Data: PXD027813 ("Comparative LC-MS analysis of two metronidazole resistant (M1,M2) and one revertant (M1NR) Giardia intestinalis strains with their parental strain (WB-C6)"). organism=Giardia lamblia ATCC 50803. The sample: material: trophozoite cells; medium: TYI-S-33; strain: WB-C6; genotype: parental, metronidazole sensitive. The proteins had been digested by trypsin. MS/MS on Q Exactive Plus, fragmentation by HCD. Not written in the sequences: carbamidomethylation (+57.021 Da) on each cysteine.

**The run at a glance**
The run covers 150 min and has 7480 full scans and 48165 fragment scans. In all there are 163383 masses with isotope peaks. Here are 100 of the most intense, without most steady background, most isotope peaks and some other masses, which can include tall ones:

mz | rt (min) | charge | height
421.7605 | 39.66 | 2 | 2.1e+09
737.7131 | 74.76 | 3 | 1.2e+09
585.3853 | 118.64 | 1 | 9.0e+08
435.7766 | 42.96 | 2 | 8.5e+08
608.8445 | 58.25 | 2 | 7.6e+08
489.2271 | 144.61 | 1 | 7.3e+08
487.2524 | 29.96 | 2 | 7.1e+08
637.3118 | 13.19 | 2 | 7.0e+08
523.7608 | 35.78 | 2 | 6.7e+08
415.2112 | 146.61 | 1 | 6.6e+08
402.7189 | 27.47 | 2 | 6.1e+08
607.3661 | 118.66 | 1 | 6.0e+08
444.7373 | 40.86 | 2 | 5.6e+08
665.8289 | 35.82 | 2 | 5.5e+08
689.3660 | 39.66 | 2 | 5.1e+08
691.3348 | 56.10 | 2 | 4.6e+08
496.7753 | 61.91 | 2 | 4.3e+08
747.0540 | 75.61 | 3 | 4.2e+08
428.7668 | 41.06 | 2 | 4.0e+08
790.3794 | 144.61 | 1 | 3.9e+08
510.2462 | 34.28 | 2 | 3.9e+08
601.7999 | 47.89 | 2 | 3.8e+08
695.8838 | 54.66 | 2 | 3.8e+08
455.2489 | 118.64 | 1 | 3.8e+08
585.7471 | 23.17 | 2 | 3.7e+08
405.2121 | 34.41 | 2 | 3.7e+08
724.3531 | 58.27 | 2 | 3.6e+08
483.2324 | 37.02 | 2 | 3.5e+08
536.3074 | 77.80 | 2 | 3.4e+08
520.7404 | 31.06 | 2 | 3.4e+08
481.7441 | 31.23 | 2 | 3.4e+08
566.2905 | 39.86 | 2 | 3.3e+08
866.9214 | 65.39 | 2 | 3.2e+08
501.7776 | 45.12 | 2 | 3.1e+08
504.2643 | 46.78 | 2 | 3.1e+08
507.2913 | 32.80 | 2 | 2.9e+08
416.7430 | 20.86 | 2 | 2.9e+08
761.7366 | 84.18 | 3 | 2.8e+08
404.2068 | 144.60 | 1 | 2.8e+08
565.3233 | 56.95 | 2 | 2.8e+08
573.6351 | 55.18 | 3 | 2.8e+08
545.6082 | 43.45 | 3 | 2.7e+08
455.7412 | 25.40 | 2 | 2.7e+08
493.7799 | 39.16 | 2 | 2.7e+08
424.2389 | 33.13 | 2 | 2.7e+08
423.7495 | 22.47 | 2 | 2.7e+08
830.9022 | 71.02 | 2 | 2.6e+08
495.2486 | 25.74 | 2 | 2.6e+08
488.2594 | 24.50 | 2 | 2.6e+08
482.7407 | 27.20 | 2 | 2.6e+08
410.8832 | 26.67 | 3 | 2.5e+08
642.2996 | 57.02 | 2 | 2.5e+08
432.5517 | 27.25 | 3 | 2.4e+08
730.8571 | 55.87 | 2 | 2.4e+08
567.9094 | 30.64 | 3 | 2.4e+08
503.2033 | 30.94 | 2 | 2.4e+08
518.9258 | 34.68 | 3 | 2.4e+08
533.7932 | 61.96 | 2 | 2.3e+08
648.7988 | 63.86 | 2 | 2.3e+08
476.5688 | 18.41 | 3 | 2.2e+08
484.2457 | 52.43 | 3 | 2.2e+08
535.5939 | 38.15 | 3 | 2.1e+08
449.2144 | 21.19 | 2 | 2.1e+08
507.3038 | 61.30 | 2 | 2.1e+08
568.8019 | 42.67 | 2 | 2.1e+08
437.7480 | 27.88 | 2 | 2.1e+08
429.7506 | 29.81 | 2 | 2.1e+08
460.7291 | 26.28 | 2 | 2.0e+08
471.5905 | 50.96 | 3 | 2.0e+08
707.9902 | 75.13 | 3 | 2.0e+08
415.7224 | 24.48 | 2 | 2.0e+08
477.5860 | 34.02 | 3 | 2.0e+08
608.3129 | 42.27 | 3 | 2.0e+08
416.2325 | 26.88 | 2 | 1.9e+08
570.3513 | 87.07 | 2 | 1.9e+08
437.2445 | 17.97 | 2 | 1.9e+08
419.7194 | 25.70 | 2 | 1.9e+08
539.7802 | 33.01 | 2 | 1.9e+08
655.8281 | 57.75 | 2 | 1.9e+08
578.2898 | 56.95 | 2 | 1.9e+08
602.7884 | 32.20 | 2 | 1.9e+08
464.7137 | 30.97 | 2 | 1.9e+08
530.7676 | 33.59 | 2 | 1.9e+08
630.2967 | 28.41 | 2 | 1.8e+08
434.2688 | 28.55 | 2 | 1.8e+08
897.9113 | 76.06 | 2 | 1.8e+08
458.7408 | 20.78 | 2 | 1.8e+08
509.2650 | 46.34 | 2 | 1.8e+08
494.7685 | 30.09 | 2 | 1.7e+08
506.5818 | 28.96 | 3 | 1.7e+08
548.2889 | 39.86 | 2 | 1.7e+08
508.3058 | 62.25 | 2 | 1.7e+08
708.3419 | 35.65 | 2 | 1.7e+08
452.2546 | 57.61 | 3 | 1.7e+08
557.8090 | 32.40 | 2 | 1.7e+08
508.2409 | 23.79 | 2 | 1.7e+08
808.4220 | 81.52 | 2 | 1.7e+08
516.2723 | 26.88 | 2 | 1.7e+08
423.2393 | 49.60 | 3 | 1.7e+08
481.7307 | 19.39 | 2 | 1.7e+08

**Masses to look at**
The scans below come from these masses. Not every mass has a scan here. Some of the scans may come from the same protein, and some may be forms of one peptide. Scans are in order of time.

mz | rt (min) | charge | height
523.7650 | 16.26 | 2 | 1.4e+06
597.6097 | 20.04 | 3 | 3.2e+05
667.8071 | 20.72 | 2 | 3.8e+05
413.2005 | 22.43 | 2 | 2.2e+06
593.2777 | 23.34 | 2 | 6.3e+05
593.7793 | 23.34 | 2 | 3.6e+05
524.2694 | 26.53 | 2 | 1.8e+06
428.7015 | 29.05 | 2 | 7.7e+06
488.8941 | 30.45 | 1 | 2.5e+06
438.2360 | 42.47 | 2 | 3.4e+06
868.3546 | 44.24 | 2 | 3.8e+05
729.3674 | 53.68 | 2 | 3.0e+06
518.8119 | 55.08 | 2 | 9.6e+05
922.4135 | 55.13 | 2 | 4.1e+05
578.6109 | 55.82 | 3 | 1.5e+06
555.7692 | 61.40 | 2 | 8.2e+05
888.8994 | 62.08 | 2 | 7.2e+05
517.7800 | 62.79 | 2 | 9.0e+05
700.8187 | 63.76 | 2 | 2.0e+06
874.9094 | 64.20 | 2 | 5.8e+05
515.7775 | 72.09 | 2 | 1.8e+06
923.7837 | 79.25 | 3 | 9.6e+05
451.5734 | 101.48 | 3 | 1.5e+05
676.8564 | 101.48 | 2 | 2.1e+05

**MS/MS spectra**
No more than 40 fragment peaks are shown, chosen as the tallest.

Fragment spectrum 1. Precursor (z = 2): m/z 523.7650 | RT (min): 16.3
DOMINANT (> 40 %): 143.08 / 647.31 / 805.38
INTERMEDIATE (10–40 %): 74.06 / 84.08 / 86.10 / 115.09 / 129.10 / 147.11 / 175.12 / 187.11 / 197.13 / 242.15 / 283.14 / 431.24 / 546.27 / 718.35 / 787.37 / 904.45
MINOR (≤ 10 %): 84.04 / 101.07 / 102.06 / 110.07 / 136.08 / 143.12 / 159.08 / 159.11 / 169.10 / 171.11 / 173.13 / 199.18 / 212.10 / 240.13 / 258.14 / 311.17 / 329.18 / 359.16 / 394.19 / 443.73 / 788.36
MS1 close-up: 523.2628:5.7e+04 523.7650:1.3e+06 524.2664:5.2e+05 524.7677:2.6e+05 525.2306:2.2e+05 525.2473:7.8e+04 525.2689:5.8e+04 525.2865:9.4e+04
Peak labels:
- 175.12: y1+ +R
- 431.24: y4+ +AAN
- 546.27: y5+ +D
- 647.31: y6+ +T
- 718.35: y7+ +A
- 805.38: y8+ +S
- 904.45: y9+ +V
- 143.08: b2+ +AA
- 242.15: b3+ +V
- 329.18: b4+ +S
- 787.37: y8-H2O+
- 788.36: y8-NH3+
- 394.19: y8-H2O++
- 443.73: y9-H2O++
- 311.17: b4-H2O+
- 115.09: a2+
- 143.12: int(AV-CO)
- 159.08: int(SA)
- 159.11: int(VS-CO)
- 169.10: int(VS-H2O)
- 171.11: int(AV)
- 187.11: int(VS)
- 240.13: int(AVS-H2O)
- 258.14: int(AVS)
- 359.16: int(ATDA)
- 74.06: T immonium
Best candidate: AAVSATDAANR (99%)
From: Coiled-coil protein (GL50803_0042000, A0A644FB37)

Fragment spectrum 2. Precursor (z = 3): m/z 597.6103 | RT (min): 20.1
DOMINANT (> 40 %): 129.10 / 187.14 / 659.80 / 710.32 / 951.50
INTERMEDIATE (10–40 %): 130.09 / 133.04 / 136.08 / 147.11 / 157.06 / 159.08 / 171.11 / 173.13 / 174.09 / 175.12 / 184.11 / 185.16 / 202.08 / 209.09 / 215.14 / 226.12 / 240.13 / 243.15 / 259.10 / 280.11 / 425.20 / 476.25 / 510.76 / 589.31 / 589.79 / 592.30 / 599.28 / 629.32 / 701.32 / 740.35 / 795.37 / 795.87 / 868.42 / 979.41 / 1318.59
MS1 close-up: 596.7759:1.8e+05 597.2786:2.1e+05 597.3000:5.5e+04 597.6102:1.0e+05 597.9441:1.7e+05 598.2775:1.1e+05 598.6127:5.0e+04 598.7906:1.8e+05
Peak labels:
- 147.11: y1+ +K
- 425.20: y7++
- 1318.59: y12+
- 659.80: y12++
- 710.32: y13++ +T
- 795.37: y15++ +GL
- 202.08: b2+ +NS
- 259.10: b3+ +G
- 129.10: y1-H2O+
- 130.09: y1-NH3+
- 174.09: a2+
- 240.13: int(PAA)
- 795.87: y15++ iso1
Best candidate: NSGLTPAADDNREESSK (90%)
From: Coiled-coil protein (GL50803_0042000, A0A644FB37)

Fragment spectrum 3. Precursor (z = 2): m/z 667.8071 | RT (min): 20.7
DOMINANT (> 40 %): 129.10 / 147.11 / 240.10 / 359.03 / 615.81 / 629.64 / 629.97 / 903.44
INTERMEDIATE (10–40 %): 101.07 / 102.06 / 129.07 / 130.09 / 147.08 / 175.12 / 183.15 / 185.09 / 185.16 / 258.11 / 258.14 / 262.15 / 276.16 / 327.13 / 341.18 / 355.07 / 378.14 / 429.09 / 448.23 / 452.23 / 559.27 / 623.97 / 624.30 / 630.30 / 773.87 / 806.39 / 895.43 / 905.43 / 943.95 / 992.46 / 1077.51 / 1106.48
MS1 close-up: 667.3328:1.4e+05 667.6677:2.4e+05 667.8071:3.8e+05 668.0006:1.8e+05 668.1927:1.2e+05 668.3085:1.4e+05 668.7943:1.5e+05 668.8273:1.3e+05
Peak labels:
- 147.11: y1+ +K
- 276.16: y2+ +E
- 806.39: y7+
- 903.44: y8+ +P
- 452.23: y8++
- 1077.51: y10+ +SS
- 258.11: b2+ +EQ
- 129.10: y1-H2O+
- 130.09: y1-NH3+
- 258.14: y2-H2O+
- 240.10: b2-H2O+
- 327.13: b3-H2O+
- 102.06: a1+
- 101.07: Q immonium
Best candidate: EQSSPSENSIEK (90%)
From: Uncharacterized protein (GL50803_0011328, A8B8K7)

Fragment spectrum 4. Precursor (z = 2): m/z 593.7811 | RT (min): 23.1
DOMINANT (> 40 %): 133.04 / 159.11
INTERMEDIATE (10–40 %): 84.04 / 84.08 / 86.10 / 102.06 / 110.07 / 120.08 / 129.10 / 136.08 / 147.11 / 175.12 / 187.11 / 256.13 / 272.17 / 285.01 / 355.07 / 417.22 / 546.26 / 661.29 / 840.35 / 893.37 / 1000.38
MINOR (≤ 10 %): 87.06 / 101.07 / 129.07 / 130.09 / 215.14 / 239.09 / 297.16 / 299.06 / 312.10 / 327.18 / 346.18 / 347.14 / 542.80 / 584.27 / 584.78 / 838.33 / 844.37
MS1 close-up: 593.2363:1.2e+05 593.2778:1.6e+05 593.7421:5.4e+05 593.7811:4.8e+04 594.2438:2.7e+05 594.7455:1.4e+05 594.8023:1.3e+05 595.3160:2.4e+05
Peak labels:
- 175.12: y1+ +R
- 272.17: y2+ +P
- 844.37: y7+
- 101.07: a1+
- 584.27: prec-H2O++
- 584.78: prec-NH3++
- 84.04: E-H2O immonium
- 87.06: N immonium
- 102.06: E immonium
Best candidate: QNVDNVDEPR at M+1 (45%)
From: Uncharacterized protein (GL50803_0022739, A8B8G3), if the peptide is right

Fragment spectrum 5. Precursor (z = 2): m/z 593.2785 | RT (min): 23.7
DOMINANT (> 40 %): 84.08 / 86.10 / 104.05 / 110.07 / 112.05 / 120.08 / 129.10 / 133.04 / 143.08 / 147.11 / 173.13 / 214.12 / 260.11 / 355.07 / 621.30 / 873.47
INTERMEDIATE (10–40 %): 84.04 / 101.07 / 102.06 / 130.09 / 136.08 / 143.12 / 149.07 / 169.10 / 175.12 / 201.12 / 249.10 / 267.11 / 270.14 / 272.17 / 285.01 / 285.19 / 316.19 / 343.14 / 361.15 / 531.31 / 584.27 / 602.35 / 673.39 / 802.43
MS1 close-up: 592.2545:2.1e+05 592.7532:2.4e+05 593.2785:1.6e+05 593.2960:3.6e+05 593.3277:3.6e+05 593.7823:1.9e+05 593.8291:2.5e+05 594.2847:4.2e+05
Peak labels:
- 175.12: y1+ +R
- 272.17: y2+ +P
- 101.07: a1+
- 584.27: prec-H2O++
- 84.04: E-H2O immonium
- 102.06: E immonium
Best candidate: QNVDNVDEPR (60%)
From: Uncharacterized protein (GL50803_0022739, A8B8G3), if the peptide is right

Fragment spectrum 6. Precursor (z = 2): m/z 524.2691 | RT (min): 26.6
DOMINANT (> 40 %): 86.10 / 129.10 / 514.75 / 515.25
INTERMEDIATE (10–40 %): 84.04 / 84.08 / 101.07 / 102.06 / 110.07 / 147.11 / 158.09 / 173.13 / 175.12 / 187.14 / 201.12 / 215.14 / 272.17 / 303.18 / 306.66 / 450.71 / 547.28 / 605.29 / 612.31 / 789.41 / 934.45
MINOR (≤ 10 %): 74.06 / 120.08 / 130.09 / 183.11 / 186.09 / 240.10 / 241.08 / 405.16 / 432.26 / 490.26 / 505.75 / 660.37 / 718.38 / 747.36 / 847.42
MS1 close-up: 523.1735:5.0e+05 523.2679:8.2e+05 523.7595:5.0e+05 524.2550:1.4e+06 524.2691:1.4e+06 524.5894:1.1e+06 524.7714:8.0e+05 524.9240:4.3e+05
Peak labels:
- 147.11: y1+ +K
- 490.26: y5+
- 605.29: y6+ +D
- 718.38: y7+ +L
- 847.42: y8+ +E
- 934.45: y9+ +S
- 201.12: b2+ +LS
- 129.10: y1-H2O+
- 130.09: y1-NH3+
- 183.11: b2-H2O+
- 173.13: a2+
- 84.04: E-H2O immonium
- 84.08: K-NH3 immonium
- 86.10: L/I immonium
- 102.06: E immonium
Best candidate: LSELDSAANK (99%)
From: Coiled-coil protein (GL50803_0042000, A0A644FB37)

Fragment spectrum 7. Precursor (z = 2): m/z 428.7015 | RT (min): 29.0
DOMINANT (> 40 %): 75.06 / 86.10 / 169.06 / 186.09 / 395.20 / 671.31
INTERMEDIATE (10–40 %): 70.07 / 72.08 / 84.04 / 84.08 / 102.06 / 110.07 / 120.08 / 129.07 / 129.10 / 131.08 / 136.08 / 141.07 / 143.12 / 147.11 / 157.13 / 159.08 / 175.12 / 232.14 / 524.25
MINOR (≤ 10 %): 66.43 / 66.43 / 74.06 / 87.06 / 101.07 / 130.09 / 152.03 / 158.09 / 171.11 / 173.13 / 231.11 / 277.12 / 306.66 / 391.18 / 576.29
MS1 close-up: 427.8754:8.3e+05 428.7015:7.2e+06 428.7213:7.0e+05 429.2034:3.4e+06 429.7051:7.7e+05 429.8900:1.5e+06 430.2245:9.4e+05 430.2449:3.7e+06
Peak labels:
- 175.12: y1+ +R
- 232.14: y2+ +G
- 395.20: y3+ +Y
- 524.25: y4+ +E
- 671.31: y5+ +F
- 186.09: b2+ +GQ
- 391.18: y6-H2O++
- 169.06: b2-NH3+
- 158.09: a2+
- 277.12: int(FE)
- 84.04: E-H2O immonium
- 101.07: Q immonium
- 102.06: E immonium
- 120.08: F immonium
- 136.08: Y immonium
Best candidate: GQFEYGR (99%)
From: Phosphatidylinositol-4-phosphate 5-kinase (GL50803_002622, A8BQ84)

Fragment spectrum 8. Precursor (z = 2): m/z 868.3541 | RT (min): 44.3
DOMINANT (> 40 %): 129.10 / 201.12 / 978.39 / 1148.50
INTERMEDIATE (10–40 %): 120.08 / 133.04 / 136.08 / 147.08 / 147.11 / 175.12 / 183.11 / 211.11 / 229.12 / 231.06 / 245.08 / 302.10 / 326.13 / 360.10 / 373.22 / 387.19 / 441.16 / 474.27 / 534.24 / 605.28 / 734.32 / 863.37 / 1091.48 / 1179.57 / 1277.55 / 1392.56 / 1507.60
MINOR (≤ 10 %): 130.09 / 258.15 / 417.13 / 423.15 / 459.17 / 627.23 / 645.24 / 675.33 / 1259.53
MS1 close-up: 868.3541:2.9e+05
Peak labels:
- 534.24: y4+
- 605.28: y5+ +A
- 734.32: y6+ +E
- 863.37: y7+ +E
- 978.39: y8+ +D
- 1091.48: y9+ +I
- 1148.50: y10+ +G
- 1277.55: y11+ +E
- 1392.56: y12+ +D
- 1507.60: y13+ +D
- 229.12: b2+ +EV
- 459.17: b4+ +DD
- 645.24: b6+ +EG
- 258.15: y2-H2O+
- 387.19: y3-H2O+
- 1259.53: y11-H2O+
- 211.11: b2-H2O+
- 326.13: b3-H2O+
- 441.16: b4-H2O+
- 627.23: b6-H2O+
- 201.12: a2+
- 231.06: int(DD)
- 245.08: int(DE)
- 302.10: int(DEG)
- 360.10: int(DDE)
- 417.13: int(DDEG)
Best candidate: EVDDEGIDEEAEEKE (99%)
From: Phosphatidylinositol-4-phosphate 5-kinase (GL50803_002622, A8BQ84)

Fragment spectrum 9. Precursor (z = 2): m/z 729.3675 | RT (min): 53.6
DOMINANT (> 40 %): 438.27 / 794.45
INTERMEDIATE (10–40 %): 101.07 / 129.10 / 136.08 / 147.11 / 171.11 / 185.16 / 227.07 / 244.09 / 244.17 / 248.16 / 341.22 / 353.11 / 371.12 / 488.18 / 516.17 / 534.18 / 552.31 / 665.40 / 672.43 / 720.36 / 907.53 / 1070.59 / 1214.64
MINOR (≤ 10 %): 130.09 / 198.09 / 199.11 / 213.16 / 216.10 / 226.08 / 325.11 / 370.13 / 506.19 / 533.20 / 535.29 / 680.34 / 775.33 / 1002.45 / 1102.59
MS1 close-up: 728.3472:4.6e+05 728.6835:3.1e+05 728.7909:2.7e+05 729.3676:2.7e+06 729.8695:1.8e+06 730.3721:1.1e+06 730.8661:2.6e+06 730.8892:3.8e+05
Peak labels:
- 147.11: y1+ +K
- 244.17: y2+ +P
- 341.22: y3+ +P
- 438.27: y4+ +P
- 552.31: y5+ +N
- 665.40: y6+ +I
- 794.45: y7+ +E
- 907.53: y8+ +I
- 1070.59: y9+ +Y
- 1214.64: y11+ +GS
- 244.09: b2+ +QD
- 129.10: y1-H2O+
- 130.09: y1-NH3+
- 535.29: y5-NH3+
- 226.08: b2-H2O+
- 227.07: b2-NH3+
- 370.13: b4-H2O+
- 371.12: b4-NH3+
- 533.20: b5-H2O+
- 534.18: b5-NH3+
- 775.33: b7-H2O+
- 1002.45: b9-H2O+
- 101.07: a1+
- 216.10: a2+
- 720.36: prec-H2O++
- 136.08: Y immonium
Best candidate: QDGSYIEINPPPK (99%)
From: Phosphatidylinositol-4-phosphate 5-kinase (GL50803_002622, A8BQ84)

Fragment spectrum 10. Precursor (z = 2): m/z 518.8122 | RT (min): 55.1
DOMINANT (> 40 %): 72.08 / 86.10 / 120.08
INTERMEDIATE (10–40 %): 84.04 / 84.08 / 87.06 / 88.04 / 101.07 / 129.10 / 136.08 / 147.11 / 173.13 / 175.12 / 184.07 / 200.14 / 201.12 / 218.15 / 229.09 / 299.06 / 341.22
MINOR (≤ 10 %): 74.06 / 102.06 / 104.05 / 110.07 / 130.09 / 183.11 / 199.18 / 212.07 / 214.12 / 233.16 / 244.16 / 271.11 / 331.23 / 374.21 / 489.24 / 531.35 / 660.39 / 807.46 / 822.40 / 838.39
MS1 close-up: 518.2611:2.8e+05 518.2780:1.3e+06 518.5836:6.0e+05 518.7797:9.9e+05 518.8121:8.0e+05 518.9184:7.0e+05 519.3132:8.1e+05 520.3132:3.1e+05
Peak labels:
- 147.11: y1+ +K
- 244.16: y2+ +P
- 341.22: y3+ +P
- 129.10: y1-H2O+
- 130.09: y1-NH3+
- 87.06: a1+
- 200.14: a2+
- 84.04: Q-NH3 immonium
- 84.08: K-NH3 immonium
- 86.10: L/I immonium
- 101.07: Q immonium
Best candidate: NLQNLLPPK (90%)
From: Phosphatidylinositol-4-phosphate 5-kinase (GL50803_002622, A8BQ84)

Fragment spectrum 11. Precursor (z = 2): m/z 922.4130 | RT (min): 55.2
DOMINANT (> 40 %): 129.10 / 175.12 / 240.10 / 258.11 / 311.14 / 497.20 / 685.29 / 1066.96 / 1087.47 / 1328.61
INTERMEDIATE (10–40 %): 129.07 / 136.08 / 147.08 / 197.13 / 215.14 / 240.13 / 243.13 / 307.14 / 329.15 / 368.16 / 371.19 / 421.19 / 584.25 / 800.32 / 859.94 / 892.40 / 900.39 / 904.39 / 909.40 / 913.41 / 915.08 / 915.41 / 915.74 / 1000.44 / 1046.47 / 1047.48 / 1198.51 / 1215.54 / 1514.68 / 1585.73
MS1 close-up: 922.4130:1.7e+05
Peak labels:
- 307.14: y2+ +CK
- 421.19: y3+ +N
- 584.25: y4+ +Y
- 685.29: y5+ +T
- 800.32: y6+ +D
- 913.41: y7+ +L
- 1000.44: y8+ +S
- 1087.47: y9+ +S
- 1215.54: y10+ +Q
- 1328.61: y11+ +L
- 1514.68: y13+ +GE
- 1585.73: y14+ +A
- 258.11: b2+ +EQ
- 329.15: b3+ +A
- 129.10: y1-H2O+
- 1198.51: y10-NH3+
- 240.10: b2-H2O+
- 311.14: b3-H2O+
- 368.16: b4-H2O+
- 497.20: b5-H2O+
- 129.07: int(AG)
- 215.14: int(EL-CO)
- 243.13: int(EL)
- 371.19: int(ELQ)
- 136.08: Y immonium
Best candidate: EQAGELQSSLDTYNCK at M+1 (99%)
From: Uncharacterized protein (GL50803_0095406, A8BRT4)

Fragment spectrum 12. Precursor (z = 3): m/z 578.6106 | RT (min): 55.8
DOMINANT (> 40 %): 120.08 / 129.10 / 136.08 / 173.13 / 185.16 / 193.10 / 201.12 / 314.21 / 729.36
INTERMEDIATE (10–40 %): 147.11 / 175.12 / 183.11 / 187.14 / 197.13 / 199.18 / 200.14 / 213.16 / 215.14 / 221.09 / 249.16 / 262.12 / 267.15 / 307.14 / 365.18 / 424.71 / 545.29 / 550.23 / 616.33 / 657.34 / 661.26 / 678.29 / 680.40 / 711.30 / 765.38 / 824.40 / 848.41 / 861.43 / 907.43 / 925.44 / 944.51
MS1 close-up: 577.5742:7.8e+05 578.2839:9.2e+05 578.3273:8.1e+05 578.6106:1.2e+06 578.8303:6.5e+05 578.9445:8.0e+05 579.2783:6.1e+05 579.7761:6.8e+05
Peak labels:
- 147.11: y1+ +K
- 307.14: y2+ +C
- 550.23: y4+ +EN
- 678.29: y5+ +Q
- 129.10: y1-H2O+
- 661.26: y5-NH3+
- 711.30: b6-H2O+
- 824.40: b7-H2O+
- 925.44: b8-H2O+
- 215.14: a2+
- 136.08: Y immonium
Best candidate: ELADHYLTLQENCK (90%)
From: Uncharacterized protein (GL50803_007611, A8B5A3)

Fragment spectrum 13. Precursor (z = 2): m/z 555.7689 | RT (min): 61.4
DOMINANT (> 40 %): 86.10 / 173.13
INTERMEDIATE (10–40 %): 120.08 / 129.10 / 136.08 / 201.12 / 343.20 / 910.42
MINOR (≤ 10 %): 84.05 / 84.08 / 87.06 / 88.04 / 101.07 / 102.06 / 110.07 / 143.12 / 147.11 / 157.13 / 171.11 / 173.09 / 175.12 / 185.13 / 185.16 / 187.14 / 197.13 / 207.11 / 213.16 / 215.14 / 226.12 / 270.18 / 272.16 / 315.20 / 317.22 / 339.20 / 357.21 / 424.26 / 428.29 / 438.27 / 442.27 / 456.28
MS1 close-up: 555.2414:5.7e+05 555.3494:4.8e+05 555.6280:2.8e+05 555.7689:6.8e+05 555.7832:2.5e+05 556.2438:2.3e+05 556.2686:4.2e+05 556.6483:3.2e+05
Peak labels:
- 147.11: y1+ +K
- 317.22: y3+ +GI
- 910.42: y8+
- 201.12: b2+ +SI
- 129.10: y1-H2O+
- 173.13: a2+
- 143.12: int(GI-CO)
- 171.11: int(GI)
- 84.05: E-H2O immonium
- 84.08: K-NH3 immonium
- 86.10: L/I immonium
- 88.04: D immonium
- 102.06: E immonium
- 120.08: F immonium
Best candidate: SISDEFDGIK (90%)
From: Uncharacterized protein (GL50803_009262, A8BAJ6)

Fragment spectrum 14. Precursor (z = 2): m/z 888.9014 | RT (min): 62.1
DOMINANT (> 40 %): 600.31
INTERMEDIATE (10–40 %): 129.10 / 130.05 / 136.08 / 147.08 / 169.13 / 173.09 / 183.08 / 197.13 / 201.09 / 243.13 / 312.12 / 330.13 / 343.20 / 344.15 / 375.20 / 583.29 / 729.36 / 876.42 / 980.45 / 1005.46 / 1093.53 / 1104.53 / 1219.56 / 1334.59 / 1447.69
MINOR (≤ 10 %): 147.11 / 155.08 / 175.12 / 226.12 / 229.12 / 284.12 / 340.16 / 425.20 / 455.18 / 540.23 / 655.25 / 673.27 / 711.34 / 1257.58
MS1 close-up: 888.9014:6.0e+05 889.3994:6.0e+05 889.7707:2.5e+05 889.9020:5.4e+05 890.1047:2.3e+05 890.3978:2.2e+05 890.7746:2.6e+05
Peak labels:
- 147.11: y1+ +K
- 375.20: y3+ +NN
- 600.31: y5+ +PQ
- 729.36: y6+ +E
- 876.42: y7+ +F
- 1005.46: y8+ +E
- 1104.53: y9+ +V
- 1219.56: y10+ +D
- 1334.59: y11+ +D
- 201.09: b2+ +EA
- 330.13: b3+ +E
- 673.27: b6+ +LDD
- 129.10: y1-H2O+
- 583.29: y5-NH3+
- 711.34: y6-H2O+
- 183.08: b2-H2O+
- 312.12: b3-H2O+
- 425.20: b4-H2O+
- 540.23: b5-H2O+
- 655.25: b6-H2O+
- 173.09: a2+
- 226.12: int(PQ)
- 229.12: int(LD)
- 243.13: int(EL)
- 344.15: int(LDD)
Best candidate: EAELDDVEFEPQNNK (99%)
From: Coiled-coil protein (GL50803_0042000, A0A644FB37)

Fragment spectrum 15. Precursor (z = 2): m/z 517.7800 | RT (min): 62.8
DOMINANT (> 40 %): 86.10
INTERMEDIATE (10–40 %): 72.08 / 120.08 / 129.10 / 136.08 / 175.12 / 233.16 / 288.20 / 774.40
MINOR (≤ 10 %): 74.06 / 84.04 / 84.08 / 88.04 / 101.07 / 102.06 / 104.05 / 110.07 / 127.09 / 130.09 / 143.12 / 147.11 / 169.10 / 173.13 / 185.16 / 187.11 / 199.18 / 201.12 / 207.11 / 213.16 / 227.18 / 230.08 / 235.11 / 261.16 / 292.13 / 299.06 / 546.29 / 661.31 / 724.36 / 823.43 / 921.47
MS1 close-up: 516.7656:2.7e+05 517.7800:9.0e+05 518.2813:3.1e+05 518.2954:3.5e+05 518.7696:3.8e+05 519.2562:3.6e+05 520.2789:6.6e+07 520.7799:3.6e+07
Peak labels:
- 175.12: y1+ +R
- 288.20: y2+ +I
- 546.29: y4+ +EE
- 661.31: y5+ +D
- 774.40: y6+ +I
- 921.47: y7+ +F
- 261.16: b2+ +IF
- 233.16: a2+
- 84.04: E-H2O immonium
- 86.10: L/I immonium
- 88.04: D immonium
- 102.06: E immonium
- 120.08: F immonium
Best candidate: IFIDEEIR (99%)
From: Coiled-coil protein (GL50803_0042000, A0A644FB37)

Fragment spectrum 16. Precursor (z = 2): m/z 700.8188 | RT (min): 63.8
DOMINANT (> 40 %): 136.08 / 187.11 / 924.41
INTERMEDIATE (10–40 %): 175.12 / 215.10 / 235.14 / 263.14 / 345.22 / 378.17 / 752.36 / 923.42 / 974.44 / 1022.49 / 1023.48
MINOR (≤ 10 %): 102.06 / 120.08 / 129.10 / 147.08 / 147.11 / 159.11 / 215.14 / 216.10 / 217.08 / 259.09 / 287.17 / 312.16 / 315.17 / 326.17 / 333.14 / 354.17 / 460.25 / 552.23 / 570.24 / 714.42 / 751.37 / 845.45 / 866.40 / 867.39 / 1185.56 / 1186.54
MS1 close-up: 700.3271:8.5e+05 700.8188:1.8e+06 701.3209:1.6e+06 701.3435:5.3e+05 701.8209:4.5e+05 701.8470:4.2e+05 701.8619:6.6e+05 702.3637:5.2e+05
Peak labels:
- 175.12: y1+ +R
- 345.22: y3+ +GL
- 460.25: y4+ +N[Deamidated]
- 752.36: y6+ +YE
- 867.39: y7+ +D
- 924.41: y8+ +G
- 1023.48: y9+ +V
- 1186.54: y10+ +Y
- 215.10: b2+ +DV
- 378.17: b3+ +Y
- 187.11: a2+
- 235.14: int(VY-CO)
- 263.14: int(VY)
- 102.06: E immonium
- 136.08: Y immonium
Best candidate: DVYVGDYEN[Deamidated]GLR (99%)
From: Phosphatidylinositol-4-phosphate 5-kinase (GL50803_002622, A8BQ84)

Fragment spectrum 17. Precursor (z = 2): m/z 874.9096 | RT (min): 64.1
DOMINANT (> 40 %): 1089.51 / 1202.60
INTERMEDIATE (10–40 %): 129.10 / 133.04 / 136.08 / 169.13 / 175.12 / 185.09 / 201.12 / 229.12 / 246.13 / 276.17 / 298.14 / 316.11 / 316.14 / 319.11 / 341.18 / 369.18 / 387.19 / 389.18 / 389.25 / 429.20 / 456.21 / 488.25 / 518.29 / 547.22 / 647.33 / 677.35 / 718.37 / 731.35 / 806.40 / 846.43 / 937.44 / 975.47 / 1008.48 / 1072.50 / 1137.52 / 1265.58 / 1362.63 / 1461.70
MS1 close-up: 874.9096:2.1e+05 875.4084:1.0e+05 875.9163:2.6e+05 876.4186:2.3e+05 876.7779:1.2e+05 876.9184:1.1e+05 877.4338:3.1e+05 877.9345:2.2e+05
Peak labels:
- 175.12: y1+ +R
- 276.17: y2+ +T
- 389.25: y3+ +L
- 518.29: y4+ +E
- 647.33: y5+ +E
- 718.37: y6+ +A
- 846.43: y7+ +Q
- 975.47: y8+ +E
- 1089.51: y9+ +N
- 1202.60: y10+ +I
- 1362.63: y11+ +C
- 229.12: b2+ +LD
- 387.19: b4+ +SA
- 547.22: b5+ +C
- 1072.50: y9-NH3+
- 298.14: b3-H2O+
- 369.18: b4-H2O+
- 201.12: a2+
- 319.11: int(SAC)
- 133.04: C(cam) immonium
Best candidate: LDSACINEQAEELTR (99%)
From: Coiled-coil protein (GL50803_0042000, A0A644FB37)

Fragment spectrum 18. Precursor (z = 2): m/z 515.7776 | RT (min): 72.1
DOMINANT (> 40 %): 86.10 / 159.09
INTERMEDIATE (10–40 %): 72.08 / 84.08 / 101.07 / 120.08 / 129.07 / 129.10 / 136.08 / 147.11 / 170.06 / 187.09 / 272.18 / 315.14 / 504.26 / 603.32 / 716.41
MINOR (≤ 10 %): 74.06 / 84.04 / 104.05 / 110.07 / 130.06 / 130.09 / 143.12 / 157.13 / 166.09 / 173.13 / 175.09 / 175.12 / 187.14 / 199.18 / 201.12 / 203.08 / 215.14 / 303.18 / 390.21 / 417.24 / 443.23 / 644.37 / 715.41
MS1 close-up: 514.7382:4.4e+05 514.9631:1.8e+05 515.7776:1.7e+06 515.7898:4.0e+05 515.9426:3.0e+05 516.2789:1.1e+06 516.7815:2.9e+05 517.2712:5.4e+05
Peak labels:
- 147.11: y1+ +K
- 390.21: y3+ +GW
- 504.26: y4+ +N
- 603.32: y5+ +V
- 716.41: y6+ +I
- 129.07: b2+ +GA
- 315.14: b3+ +W
- 129.10: y1-H2O+
- 130.09: y1-NH3+
- 443.23: y7-NH3++
- 101.07: a2+
- 72.08: V immonium
- 84.08: K-NH3 immonium
- 86.10: L/I immonium
- 159.09: W immonium
Best candidate: GAWIVNGWK (99%)
From: Phosphatidylinositol-4-phosphate 5-kinase (GL50803_002622, A8BQ84)

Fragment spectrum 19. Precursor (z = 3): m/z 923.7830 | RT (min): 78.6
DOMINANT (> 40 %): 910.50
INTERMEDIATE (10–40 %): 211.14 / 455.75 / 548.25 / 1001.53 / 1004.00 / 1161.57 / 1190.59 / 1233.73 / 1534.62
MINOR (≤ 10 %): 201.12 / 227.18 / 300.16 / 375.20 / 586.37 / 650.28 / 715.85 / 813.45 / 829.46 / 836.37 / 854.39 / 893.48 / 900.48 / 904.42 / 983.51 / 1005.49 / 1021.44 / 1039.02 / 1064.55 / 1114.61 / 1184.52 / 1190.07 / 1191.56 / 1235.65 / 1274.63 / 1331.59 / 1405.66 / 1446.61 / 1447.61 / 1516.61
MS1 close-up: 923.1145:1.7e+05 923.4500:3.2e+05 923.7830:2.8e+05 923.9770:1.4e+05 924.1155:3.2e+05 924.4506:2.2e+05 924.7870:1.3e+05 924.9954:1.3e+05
Peak labels:
- 375.20: y3+ +NNK
- 813.45: y7+
- 910.50: y8+ +P
- 455.75: y8++
- 1233.73: y11+ +PLL
- 1534.62: b15+
- 893.48: y8-NH3+
- 1516.61: b15-H2O+
Best candidate: GTSVDQSQTDAADEEPLLPPIEVNNK at M+2 (60%)
From: Coiled-coil protein (GL50803_0042000, A0A644FB37), if the peptide is right

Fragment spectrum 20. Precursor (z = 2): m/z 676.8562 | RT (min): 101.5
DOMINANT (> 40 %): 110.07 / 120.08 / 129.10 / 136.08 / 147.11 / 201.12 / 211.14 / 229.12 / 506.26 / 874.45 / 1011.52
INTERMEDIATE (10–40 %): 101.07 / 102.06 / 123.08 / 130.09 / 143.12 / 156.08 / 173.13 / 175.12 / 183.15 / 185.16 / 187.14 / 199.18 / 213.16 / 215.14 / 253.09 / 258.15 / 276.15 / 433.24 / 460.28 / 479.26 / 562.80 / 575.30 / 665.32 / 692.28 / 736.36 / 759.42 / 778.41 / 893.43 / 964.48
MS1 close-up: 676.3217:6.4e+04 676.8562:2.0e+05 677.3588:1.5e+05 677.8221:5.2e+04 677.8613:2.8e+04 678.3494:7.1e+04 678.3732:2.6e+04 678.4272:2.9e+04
Peak labels:
- 147.11: y1+ +K
- 276.15: y2+ +E
- 460.28: y4+ +AL
- 575.30: y5+ +D
- 759.42: y7+ +AI
- 874.45: y8+ +D
- 1011.52: y9+ +H
- 506.26: y9++
- 562.80: y10++ +I
- 229.12: b2+ +DI
- 479.26: b4+ +IH
- 665.32: b6+ +DA
- 778.41: b7+ +I
- 893.43: b8+ +D
- 964.48: b9+ +A
- 129.10: y1-H2O+
- 130.09: y1-NH3+
- 258.15: y2-H2O+
- 201.12: a2+
- 253.09: int(HD)
- 102.06: E immonium
- 110.07: H immonium
Best candidate: DIIHDAIDALEK (99%)
From: Uncharacterized protein (GL50803_0095406, A8BRT4)

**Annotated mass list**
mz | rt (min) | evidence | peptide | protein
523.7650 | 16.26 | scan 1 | AAVSATDAANR | Coiled-coil protein (A0A644FB37)
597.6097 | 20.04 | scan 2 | NSGLTPAADDNREESSK | Coiled-coil protein (A0A644FB37)
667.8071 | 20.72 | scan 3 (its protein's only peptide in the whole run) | EQSSPSENSIEK | Uncharacterized protein (A8B8K7) (rests on one peptide)
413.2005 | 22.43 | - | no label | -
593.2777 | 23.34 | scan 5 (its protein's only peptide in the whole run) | QNVDNVDEPR (uncertain) | Uncharacterized protein (A8B8G3), if the peptide is right (rests on one peptide)
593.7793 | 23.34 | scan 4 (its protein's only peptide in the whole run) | QNVDNVDEPR at M+1 (only a guess) | Uncharacterized protein (A8B8G3), if the peptide is right (rests on one peptide)
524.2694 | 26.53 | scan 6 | LSELDSAANK | Coiled-coil protein (A0A644FB37)
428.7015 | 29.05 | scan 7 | GQFEYGR | Phosphatidylinositol-4-phosphate 5-kinase (A8BQ84)
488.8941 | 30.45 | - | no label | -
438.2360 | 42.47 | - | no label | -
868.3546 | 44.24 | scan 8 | EVDDEGIDEEAEEKE | Phosphatidylinositol-4-phosphate 5-kinase (A8BQ84)
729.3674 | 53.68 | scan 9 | QDGSYIEINPPPK | Phosphatidylinositol-4-phosphate 5-kinase (A8BQ84)
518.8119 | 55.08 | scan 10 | NLQNLLPPK | Phosphatidylinositol-4-phosphate 5-kinase (A8BQ84)
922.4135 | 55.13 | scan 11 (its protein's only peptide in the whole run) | EQAGELQSSLDTYNCK at M+1 | Uncharacterized protein (A8BRT4) (rests on one peptide)
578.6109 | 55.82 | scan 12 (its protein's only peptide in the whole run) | ELADHYLTLQENCK | Uncharacterized protein (A8B5A3) (rests on one peptide)
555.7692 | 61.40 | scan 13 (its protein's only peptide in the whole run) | SISDEFDGIK | Uncharacterized protein (A8BAJ6) (rests on one peptide)
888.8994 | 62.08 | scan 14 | EAELDDVEFEPQNNK | Coiled-coil protein (A0A644FB37)
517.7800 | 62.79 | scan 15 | IFIDEEIR | Coiled-coil protein (A0A644FB37)
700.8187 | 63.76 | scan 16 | DVYVGDYEN[Deamidated]GLR | Phosphatidylinositol-4-phosphate 5-kinase (A8BQ84)
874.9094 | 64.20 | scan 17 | LDSACINEQAEELTR | Coiled-coil protein (A0A644FB37)
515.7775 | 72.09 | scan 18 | GAWIVNGWK | Phosphatidylinositol-4-phosphate 5-kinase (A8BQ84)
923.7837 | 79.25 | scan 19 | GTSVDQSQTDAADEEPLLPPIEVNNK at M+2 (uncertain) | Coiled-coil protein (A0A644FB37), if the peptide is right
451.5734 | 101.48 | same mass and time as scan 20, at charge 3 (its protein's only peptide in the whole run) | DIIHDAIDALEK | Uncharacterized protein (A8BRT4) (rests on one peptide)
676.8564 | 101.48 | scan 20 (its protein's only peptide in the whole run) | DIIHDAIDALEK | Uncharacterized protein (A8BRT4) (rests on one peptide)

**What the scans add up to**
- Scans 1, 2, 6, 14, 15 and 17: 6 peptides of Coiled-coil protein (GL50803_0042000, A0A644FB37). These scans cover residues 985-992, 1071-1087, 1117-1131, 1389-1398, 2417-2427 and 2544-2558 of its 2666 residues. Scan 19 may belong here too.
- Scans 7, 8, 9, 10, 16 and 18: 6 peptides of Phosphatidylinositol-4-phosphate 5-kinase (GL50803_002622, A8BQ84). These scans cover residues 38-49, 136-142, 169-205 and 240-248 of its 282 residues.
- Scans 11 and 20: 2 peptides of Uncharacterized protein (GL50803_0095406, A8BRT4). These scans cover residues 40-55 and 487-498 of its 696 residues.